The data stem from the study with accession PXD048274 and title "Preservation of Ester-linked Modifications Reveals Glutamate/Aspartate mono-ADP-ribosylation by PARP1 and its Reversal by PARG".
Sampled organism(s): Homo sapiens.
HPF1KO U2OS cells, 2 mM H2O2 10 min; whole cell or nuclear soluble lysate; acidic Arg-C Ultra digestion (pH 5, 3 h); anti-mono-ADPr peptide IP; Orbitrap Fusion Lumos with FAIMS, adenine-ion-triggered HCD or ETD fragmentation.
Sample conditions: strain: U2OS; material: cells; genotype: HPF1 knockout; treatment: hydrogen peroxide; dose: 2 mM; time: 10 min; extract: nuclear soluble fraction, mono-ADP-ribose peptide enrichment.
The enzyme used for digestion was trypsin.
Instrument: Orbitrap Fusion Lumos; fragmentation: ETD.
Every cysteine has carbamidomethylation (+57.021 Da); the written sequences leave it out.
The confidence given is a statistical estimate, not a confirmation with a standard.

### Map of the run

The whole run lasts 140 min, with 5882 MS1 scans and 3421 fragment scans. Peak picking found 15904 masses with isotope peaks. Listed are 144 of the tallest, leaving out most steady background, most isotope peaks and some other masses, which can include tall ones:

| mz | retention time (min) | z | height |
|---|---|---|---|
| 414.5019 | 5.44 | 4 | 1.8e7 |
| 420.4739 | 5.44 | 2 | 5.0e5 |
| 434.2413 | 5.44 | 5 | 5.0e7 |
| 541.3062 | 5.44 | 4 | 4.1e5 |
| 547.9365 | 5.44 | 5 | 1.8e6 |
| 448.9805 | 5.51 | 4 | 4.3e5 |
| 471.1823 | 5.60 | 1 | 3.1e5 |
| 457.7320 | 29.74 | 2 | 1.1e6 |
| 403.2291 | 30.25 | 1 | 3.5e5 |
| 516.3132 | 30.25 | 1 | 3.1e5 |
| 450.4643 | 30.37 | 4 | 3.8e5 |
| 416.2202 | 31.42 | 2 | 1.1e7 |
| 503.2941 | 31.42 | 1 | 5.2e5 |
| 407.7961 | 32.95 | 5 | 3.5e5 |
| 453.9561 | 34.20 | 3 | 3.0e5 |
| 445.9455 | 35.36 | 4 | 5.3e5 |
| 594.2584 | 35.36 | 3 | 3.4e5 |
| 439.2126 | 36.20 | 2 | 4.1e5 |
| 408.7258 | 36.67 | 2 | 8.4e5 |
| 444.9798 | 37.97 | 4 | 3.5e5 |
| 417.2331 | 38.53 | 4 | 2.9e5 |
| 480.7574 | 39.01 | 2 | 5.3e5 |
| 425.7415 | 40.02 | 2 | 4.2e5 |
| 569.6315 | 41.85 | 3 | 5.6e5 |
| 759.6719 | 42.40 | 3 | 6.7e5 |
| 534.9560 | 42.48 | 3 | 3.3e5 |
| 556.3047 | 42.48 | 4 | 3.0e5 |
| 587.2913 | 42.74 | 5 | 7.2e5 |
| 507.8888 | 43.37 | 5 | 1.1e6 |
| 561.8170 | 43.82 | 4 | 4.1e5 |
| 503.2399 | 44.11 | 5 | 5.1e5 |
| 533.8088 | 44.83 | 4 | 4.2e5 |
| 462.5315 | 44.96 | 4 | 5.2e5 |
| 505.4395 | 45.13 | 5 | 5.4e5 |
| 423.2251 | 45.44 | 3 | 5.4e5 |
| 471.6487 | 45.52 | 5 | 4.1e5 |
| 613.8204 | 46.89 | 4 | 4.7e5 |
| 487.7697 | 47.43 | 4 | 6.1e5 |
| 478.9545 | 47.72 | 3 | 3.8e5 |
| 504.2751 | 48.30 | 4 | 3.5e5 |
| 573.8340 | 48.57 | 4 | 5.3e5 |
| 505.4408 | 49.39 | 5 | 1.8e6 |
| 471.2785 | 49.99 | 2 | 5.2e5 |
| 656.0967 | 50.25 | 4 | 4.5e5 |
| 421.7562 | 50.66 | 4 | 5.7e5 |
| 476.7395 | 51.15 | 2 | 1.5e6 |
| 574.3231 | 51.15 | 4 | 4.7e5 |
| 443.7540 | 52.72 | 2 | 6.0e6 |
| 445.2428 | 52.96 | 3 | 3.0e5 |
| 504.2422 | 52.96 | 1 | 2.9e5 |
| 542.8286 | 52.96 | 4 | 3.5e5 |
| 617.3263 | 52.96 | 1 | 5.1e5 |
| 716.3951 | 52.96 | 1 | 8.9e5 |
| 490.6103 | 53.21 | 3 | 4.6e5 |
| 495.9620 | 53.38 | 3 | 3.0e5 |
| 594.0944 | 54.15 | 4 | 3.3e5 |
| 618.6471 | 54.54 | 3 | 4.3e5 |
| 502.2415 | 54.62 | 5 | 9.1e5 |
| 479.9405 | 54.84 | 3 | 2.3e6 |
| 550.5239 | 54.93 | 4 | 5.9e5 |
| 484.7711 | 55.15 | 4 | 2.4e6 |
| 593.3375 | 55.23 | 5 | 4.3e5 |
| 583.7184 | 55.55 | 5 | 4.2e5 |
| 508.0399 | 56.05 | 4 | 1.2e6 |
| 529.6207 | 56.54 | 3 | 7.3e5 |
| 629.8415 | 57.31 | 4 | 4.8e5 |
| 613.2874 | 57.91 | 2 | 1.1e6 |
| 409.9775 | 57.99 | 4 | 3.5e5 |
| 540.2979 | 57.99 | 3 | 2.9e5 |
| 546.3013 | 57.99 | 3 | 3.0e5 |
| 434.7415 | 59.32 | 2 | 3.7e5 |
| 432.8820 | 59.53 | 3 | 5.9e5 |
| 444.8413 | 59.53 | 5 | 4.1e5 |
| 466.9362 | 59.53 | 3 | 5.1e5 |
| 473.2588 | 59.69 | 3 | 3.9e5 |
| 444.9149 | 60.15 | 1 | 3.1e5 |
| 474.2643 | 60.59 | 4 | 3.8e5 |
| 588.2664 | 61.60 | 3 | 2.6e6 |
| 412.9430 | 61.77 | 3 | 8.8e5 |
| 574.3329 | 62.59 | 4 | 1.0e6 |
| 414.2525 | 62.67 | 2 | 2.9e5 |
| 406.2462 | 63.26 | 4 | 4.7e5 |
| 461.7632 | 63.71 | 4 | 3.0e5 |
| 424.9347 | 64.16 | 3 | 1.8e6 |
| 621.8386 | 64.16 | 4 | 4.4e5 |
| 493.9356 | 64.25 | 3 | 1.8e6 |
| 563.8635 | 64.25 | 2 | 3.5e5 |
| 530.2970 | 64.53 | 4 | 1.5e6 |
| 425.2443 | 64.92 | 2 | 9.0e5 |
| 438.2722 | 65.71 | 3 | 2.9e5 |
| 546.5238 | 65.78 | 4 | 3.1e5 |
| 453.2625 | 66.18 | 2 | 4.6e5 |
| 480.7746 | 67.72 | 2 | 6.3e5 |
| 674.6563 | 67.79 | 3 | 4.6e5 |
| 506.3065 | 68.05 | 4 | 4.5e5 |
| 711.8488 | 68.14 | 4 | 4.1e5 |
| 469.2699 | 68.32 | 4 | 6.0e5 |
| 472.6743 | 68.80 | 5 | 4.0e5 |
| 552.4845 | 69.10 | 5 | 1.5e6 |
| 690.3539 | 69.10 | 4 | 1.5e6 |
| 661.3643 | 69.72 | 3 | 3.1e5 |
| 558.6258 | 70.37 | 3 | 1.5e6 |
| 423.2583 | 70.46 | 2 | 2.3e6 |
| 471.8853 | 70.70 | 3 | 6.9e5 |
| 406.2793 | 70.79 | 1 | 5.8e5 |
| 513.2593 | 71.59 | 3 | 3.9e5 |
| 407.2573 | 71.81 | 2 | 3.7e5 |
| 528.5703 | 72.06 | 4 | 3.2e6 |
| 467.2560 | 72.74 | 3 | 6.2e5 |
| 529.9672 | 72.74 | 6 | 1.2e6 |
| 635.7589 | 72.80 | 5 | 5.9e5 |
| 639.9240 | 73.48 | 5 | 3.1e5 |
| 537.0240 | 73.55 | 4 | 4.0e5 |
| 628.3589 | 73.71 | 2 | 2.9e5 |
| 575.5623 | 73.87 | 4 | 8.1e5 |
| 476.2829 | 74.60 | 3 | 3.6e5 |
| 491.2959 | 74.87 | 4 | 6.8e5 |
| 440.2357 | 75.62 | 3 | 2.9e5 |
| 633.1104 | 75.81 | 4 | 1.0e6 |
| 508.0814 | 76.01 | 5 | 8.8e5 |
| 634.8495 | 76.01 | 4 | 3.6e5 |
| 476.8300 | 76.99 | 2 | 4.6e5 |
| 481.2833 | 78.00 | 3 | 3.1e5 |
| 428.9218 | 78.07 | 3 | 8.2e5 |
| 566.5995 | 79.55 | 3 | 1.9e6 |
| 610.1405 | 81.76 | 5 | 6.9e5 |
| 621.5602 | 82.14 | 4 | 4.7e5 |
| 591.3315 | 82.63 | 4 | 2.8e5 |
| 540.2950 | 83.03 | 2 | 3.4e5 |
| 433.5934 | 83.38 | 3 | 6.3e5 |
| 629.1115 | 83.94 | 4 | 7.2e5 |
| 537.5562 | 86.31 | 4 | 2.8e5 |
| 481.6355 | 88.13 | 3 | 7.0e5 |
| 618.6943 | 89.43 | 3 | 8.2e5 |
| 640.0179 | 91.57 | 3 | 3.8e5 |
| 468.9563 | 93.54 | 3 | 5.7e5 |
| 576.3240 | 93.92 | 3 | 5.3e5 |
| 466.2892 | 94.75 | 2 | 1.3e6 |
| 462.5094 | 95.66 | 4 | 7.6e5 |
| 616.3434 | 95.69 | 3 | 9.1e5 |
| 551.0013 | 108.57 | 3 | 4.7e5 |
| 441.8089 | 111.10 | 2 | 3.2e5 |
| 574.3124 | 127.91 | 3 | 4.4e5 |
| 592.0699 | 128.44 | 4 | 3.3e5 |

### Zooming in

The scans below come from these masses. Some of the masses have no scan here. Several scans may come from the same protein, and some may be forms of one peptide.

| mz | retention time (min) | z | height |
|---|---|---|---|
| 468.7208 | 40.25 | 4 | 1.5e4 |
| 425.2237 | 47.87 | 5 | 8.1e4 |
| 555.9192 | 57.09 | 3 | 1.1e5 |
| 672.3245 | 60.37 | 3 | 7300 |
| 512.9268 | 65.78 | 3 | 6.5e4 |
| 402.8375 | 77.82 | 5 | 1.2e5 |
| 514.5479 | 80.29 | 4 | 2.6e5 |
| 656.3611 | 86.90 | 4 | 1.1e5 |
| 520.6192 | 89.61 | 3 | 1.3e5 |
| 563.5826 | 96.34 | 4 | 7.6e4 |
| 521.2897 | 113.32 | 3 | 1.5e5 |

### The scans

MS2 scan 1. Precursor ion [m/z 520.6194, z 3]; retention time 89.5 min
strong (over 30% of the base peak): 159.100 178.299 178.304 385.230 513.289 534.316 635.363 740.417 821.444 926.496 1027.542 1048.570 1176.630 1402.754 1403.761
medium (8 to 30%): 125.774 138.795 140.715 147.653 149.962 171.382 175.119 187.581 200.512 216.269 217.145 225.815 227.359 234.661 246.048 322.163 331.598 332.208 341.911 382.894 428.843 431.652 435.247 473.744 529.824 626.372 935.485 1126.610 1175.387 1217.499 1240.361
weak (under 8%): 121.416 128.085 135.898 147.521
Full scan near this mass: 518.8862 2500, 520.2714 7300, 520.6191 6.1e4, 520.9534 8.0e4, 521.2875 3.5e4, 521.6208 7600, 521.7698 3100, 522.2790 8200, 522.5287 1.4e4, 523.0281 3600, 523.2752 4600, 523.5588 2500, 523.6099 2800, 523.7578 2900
Peak assignments:
- 159.10: z1
- 175.12: y1
- 322.16: z2
- 385.23: c3
- 435.25: z3
- 513.29: c4
- 534.32: z4
- 626.37: c5
- 635.36: z5
- 740.42: c6
- 821.44: z6
- 926.50: c7
- 935.49: z7
- 1027.54: c8
- 1048.57: z8
- 1126.61: c9
- 1176.63: z9
- 1402.75: c11
- 1403.76: c11 isotope
Proposed sequence: NPRQINWTVLYR
ID confidence: 99%

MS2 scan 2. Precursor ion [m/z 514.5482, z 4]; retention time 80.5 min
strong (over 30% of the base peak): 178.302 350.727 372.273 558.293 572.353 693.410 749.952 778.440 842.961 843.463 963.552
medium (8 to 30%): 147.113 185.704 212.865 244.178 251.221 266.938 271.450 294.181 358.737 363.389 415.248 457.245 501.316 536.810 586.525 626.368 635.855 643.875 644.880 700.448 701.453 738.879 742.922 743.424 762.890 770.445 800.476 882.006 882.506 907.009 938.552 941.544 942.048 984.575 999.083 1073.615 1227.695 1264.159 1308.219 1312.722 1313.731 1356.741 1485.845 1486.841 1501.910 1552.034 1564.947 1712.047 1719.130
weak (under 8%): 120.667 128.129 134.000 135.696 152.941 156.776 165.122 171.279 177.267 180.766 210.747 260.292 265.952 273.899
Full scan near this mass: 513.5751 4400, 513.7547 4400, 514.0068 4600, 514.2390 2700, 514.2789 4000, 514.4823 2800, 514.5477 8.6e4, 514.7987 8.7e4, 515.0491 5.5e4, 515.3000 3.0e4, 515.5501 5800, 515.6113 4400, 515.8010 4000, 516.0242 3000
Peak assignments:
- 147.11: y1
- 244.18: z2
- 294.18: c2
- 350.73: z6^2+
- 372.27: z3
- 415.25: z7^2+
- 457.25: c3
- 501.32: z4
- 536.81: z9^2+
- 558.29: c4
- 572.35: z5
- 643.88: z11^2+
- 693.41: z12^2+
- 700.45: z6
- 701.45: z6+H
- 742.92: c12^2+
- 749.95: z13^2+
- 770.45: c6
- 778.44: c13^2+
- 800.48: z14^2+
- 842.96: c14^2+
- 843.46: c14^2+ isotope
- 882.01: z15^2+
- 882.51: z15^2+ isotope
- 907.01: c15^2+
- 938.55: z16^2+
- 963.55: c16^2+
- 984.58: c8
- 1073.62: z9+H
- 1227.70: c10
- 1356.74: c11
Proposed sequence: YLYTLVITDKEKAEKLK
ID confidence: 99%

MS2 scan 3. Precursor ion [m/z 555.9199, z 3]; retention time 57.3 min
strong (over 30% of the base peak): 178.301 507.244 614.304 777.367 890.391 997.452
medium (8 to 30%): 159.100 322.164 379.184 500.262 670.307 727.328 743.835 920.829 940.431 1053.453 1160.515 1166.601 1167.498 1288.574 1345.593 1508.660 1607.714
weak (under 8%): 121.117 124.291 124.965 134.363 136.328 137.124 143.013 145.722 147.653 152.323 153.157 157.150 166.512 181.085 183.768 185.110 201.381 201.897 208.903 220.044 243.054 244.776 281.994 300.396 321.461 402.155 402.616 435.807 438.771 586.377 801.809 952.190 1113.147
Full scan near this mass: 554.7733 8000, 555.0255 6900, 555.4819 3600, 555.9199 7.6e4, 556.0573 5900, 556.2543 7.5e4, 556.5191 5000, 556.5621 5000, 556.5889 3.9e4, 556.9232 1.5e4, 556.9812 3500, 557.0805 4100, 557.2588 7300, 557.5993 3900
Peak assignments:
- 159.10: z1
- 322.16: z2
- 379.18: z3
- 500.26: c3
- 507.24: z4
- 614.30: c4
- 670.31: z5
- 727.33: z6
- 743.84: z11^2+
- 777.37: c5
- 890.39: z7
- 940.43: c6
- 997.45: c7
- 1053.45: z8
- 1160.52: c8
- 1167.50: z9
- 1288.57: c9
- 1345.59: c10
- 1508.66: c11
Proposed sequence: YYRNYYGYQGYR
ID confidence: 99%

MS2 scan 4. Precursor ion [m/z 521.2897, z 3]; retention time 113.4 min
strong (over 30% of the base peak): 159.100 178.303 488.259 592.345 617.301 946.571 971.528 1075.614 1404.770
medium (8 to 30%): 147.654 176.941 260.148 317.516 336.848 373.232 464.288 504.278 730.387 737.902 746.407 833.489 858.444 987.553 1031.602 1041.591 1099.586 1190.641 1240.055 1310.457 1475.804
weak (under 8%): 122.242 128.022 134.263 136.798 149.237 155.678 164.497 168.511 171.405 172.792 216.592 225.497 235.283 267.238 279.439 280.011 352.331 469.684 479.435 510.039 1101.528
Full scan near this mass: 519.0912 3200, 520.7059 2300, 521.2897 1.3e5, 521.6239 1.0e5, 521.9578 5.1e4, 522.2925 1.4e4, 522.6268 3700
Peak assignments:
- 159.10: z1
- 260.15: z2
- 373.23: z3
- 464.29: c4
- 488.26: z4
- 504.28: y4
- 592.35: c5
- 617.30: z5
- 730.39: z6
- 737.90: z12^2+
- 746.41: y6
- 833.49: c7
- 858.44: z7
- 946.57: c8
- 971.53: z8
- 987.55: y8
- 1075.61: c9
- 1099.59: z9
- 1190.64: c10
- 1404.77: c12
- 1475.80: z12+H
Proposed sequence: AYIVQLQIEDLTR
ID confidence: 99%

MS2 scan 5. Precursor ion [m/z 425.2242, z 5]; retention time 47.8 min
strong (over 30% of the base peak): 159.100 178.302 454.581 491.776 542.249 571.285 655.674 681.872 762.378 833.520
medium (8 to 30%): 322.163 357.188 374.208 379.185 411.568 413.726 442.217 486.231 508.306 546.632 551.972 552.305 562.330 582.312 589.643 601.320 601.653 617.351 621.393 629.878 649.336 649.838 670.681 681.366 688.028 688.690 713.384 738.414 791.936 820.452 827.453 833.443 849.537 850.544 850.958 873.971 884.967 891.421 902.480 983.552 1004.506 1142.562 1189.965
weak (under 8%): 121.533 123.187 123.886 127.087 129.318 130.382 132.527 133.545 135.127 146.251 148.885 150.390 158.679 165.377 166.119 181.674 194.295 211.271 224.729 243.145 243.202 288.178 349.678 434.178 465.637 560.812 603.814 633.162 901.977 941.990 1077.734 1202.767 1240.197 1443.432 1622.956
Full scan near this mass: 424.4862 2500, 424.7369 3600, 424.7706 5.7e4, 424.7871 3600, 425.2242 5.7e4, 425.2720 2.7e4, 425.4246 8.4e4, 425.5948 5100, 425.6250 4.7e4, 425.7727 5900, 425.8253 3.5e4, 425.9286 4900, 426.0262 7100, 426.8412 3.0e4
Peak assignments:
- 159.10: z1
- 243.15: c2
- 322.16: z2
- 349.68: z5^2+
- 357.19: c3
- 379.19: z3
- 411.57: z9^3+
- 413.73: z6^2+
- 454.58: z10^3+
- 486.23: c4
- 491.78: z7^2+
- 542.25: z4
- 546.63: z12^3+
- 571.29: c9^2+
- 582.31: c13^3+
- 589.64: z13^3+
- 601.32: c14^3+
- 601.65: c14^3+ isotope
- 649.34: c10^2+
- 649.84: c10^2+ isotope
- 655.67: c15^3+
- 681.37: z10^2+
- 713.38: c11^2+
- 762.38: c6
- 827.45: z6+H
- 891.42: c7
- 983.55: z7+H
- 1004.51: c8
Proposed sequence: PQNEYIELHRKRYGYR
ID confidence: 99%

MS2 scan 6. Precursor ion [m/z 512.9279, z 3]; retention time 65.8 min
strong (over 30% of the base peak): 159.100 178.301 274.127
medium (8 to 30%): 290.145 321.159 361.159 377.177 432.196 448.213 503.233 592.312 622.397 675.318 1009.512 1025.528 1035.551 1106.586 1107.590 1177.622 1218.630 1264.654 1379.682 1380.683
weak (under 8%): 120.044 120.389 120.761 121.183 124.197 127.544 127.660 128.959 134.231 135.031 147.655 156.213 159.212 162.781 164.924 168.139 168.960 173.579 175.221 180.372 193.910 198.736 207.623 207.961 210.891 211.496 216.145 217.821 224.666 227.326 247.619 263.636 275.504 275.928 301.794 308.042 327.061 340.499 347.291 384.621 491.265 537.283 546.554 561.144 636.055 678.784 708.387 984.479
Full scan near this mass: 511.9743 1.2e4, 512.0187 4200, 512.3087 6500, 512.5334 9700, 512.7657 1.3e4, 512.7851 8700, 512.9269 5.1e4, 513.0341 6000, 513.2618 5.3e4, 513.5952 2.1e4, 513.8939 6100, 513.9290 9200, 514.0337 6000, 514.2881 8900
Peak assignments:
- 159.10: z1
- 274.13: z2
- 290.15: y2
- 321.16: c3
- 361.16: z3
- 377.18: y3
- 432.20: z4
- 448.21: y4
- 491.27: c5
- 503.23: z5
- 592.31: c6
- 675.32: z7
- 1035.55: c11
- 1106.59: c12
- 1107.59: c12 isotope
- 1177.62: c13
- 1218.63: z13+H
- 1264.65: c14
- 1379.68: c15
- 1380.68: y14
Proposed sequence: GVM(ox)AVTAVTATAASDR
ID confidence: 99%

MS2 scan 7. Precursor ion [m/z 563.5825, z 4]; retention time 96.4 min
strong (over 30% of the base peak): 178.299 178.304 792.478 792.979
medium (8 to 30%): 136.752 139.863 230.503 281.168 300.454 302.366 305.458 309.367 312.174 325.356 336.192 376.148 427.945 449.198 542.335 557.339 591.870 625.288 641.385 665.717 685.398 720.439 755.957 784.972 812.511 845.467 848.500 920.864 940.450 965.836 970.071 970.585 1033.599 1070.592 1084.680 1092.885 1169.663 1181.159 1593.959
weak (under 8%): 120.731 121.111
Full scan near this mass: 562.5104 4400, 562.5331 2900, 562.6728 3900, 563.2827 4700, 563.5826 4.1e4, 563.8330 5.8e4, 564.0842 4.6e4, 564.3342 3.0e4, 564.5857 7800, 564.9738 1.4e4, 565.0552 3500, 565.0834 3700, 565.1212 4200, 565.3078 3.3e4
Peak assignments:
- 542.34: z10^2+
- 557.34: c6
- 591.87: z11^2+
- 685.40: c7
- 720.44: z13^2+
- 755.96: z14^2+
- 812.51: z7
- 848.50: z16^2+
- 970.59: z9
- 1070.59: c11
- 1169.66: c12
Proposed sequence: VAGAQIQGAKEVLASDLVVKVR
ID confidence: 90%

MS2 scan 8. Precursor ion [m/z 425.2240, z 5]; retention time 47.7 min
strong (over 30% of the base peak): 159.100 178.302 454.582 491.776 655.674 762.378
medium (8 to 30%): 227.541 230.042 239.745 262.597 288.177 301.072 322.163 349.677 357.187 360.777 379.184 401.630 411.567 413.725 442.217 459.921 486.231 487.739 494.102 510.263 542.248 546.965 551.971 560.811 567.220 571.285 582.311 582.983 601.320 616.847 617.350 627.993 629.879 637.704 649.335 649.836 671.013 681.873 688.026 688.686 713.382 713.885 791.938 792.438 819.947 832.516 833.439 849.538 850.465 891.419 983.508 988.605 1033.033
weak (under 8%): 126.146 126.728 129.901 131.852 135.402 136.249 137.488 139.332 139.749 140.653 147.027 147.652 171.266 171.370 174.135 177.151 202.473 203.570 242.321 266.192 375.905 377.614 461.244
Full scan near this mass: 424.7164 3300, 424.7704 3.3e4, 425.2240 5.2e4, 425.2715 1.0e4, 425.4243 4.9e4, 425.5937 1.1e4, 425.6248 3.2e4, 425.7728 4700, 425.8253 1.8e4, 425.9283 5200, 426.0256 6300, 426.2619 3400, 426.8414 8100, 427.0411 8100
The same precursor as scan 5 and at about the same time. Shared peaks include scan 5's z2, z3, z4, z5^2+, z6^2+, z7^2+, z9^3+ and z10^3+.
Peak assignments:
- 159.10: z1
- 322.16: z2
- 349.68: z5^2+
- 357.19: c3
- 379.18: z3
- 411.57: z9^3+
- 413.73: z6^2+
- 454.58: z10^3+
- 486.23: c4
- 491.78: z7^2+
- 542.25: z4
- 571.29: c9^2+
- 582.31: c13^3+
- 601.32: c14^3+
- 616.85: z9^2+
- 617.35: z9^2+ isotope
- 649.34: c10^2+
- 649.84: c10^2+ isotope
- 655.67: c15^3+
- 713.38: c11^2+
- 713.89: c11^2+ isotope
- 762.38: c6
- 891.42: c7
Proposed sequence: PQNEYIELHRKRYGYR
ID confidence: 99%

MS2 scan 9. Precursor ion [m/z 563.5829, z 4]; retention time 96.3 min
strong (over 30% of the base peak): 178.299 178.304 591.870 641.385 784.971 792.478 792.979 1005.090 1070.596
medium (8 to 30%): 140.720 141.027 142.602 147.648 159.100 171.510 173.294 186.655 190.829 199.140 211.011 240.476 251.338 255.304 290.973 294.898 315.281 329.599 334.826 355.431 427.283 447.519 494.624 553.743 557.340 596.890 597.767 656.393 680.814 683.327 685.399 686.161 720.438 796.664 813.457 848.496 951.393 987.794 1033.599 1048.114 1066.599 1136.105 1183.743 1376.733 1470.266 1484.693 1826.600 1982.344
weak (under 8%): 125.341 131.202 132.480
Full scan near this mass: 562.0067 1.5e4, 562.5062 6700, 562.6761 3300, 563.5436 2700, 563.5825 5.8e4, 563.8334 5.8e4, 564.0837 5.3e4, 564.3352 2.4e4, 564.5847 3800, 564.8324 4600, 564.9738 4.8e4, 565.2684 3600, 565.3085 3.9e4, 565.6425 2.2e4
Same precursor as scan 7 and at about the same time. Shared peaks include scan 7's c6, c7, c11, z11^2+, z13^2+ and z16^2+.
Peak assignments:
- 159.10: z1
- 557.34: c6
- 591.87: z11^2+
- 656.39: z12^2+
- 685.40: c7
- 720.44: z13^2+
- 813.46: c9
- 848.50: z16^2+
- 1070.60: c11
- 1183.74: z11+H
Proposed sequence: VAGAQIQGAKEVLASDLVVKVR
ID confidence: 90%

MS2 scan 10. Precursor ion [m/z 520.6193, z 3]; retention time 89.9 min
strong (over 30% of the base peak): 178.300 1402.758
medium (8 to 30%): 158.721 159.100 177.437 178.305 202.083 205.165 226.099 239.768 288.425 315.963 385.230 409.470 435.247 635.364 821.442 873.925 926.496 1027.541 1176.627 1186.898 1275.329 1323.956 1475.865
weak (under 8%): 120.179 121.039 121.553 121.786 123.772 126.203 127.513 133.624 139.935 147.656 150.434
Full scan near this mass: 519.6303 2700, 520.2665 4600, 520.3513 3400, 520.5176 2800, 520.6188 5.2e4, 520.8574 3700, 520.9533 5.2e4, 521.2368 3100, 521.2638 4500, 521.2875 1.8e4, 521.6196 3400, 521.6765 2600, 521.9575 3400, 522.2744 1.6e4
Same precursor as scan 1 and at about the same time. Recurring here: that scan's c7, c8, c11, z1, z3, z5, z6 and z9.
Peak assignments:
- 159.10: z1
- 385.23: c3
- 435.25: z3
- 635.36: z5
- 821.44: z6
- 926.50: c7
- 1027.54: c8
- 1176.63: z9
- 1402.76: c11
Proposed sequence: NPRQINWTVLYR
ID confidence: 99%

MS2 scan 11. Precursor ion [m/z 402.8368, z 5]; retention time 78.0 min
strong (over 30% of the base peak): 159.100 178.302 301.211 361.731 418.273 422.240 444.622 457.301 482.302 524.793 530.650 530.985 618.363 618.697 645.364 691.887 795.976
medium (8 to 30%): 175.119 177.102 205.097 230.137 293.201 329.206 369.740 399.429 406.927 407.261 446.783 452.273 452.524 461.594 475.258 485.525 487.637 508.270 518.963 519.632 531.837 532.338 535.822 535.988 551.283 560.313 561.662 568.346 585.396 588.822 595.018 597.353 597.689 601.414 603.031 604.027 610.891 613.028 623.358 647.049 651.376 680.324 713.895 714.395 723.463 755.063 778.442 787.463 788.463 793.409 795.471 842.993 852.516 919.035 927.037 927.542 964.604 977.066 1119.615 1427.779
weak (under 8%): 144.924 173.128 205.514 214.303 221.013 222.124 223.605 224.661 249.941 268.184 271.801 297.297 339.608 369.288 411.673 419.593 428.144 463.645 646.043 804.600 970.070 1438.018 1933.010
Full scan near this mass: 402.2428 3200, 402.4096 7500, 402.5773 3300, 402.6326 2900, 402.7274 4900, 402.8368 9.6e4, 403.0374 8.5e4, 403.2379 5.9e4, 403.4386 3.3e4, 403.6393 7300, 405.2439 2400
Peak assignments:
- 159.10: z1
- 175.12: y1
- 222.12: c2
- 230.14: z2
- 293.20: z5^2+
- 329.21: z3
- 361.73: z6^2+
- 406.93: z11^3+
- 418.27: z7^2+
- 422.24: c4
- 444.62: z12^3+
- 446.78: z8^2+
- 457.30: z4
- 475.26: c8^2+
- 482.30: z9^2+
- 487.64: z13^3+
- 518.96: c14^3+
- 524.79: c9^2+
- 530.65: z14^3+
- 530.99: z14^3+ isotope
- 531.84: z10^2+
- 532.34: z10^2+ isotope
- 551.28: c5
- 560.31: c10^2+
- 561.66: c15^3+
- 568.35: z15^3+
- 585.40: z5
- 588.82: c11^2+
- 597.35: z16^3+
- 597.69: z16^3+ isotope
- 601.41: y5
- 618.36: c17^3+
- 645.36: c12^2+
- 680.32: c6
- 713.90: c13^2+
- 714.40: c13^2+ isotope
- 723.46: z6+H
- 793.41: c7
- 795.47: z14^2+
- 927.04: c17^2+
- 927.54: c17^2+ isotope
- 964.60: z9+H
- 1119.62: c10
Proposed sequence: GFSLEELRVAGIHKKVAR
ID confidence: 99%

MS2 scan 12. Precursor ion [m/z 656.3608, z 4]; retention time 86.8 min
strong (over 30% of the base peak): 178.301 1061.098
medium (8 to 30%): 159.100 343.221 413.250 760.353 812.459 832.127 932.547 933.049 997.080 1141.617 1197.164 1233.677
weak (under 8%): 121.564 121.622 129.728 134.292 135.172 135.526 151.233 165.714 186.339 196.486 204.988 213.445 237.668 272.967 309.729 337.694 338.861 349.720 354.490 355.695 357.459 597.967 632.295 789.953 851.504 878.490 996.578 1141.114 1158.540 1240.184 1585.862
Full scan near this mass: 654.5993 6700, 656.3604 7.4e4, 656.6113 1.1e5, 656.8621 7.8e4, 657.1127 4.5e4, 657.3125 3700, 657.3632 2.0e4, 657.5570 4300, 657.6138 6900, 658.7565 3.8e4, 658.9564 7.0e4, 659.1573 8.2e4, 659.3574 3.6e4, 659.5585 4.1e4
Peak assignments:
- 159.10: z1
- 343.22: z3
- 632.30: z5
- 760.35: z6
- 932.55: c16^2+
- 996.58: c17^2+
- 997.08: c17^2+ isotope
- 1061.10: c18^2+
- 1141.11: c19^2+
- 1141.62: c19^2+ isotope
Proposed sequence: (ac)-ATETVELHKLKLAELKQECLAR
ID confidence: 55%

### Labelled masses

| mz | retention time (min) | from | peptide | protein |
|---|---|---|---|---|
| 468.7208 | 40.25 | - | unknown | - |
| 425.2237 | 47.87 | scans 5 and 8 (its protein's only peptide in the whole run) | PQNEYIELHRKRYGYR | NSA2 (rests on one peptide) |
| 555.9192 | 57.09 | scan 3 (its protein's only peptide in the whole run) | YYRNYYGYQGYR | HNRNPUL2 (rests on one peptide) |
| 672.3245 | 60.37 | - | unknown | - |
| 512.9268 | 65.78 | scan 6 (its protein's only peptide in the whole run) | GVM(ox)AVTAVTATAASDR | HDGFL2 (rests on one peptide) |
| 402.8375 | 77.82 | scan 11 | GFSLEELRVAGIHKKVAR | RPL13 |
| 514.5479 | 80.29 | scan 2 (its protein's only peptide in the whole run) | YLYTLVITDKEKAEKLK | RPL38 (rests on one peptide) |
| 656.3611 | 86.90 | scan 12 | (ac)-ATETVELHKLKLAELKQECLAR (uncertain) | SARNP, if the peptide is right |
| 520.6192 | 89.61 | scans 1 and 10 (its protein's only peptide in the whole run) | NPRQINWTVLYR | RPL24 (rests on one peptide) |
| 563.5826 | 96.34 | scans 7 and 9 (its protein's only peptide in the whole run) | VAGAQIQGAKEVLASDLVVKVR | NNT (rests on one peptide) |
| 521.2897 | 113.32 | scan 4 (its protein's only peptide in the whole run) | AYIVQLQIEDLTR | SF1 (rests on one peptide) |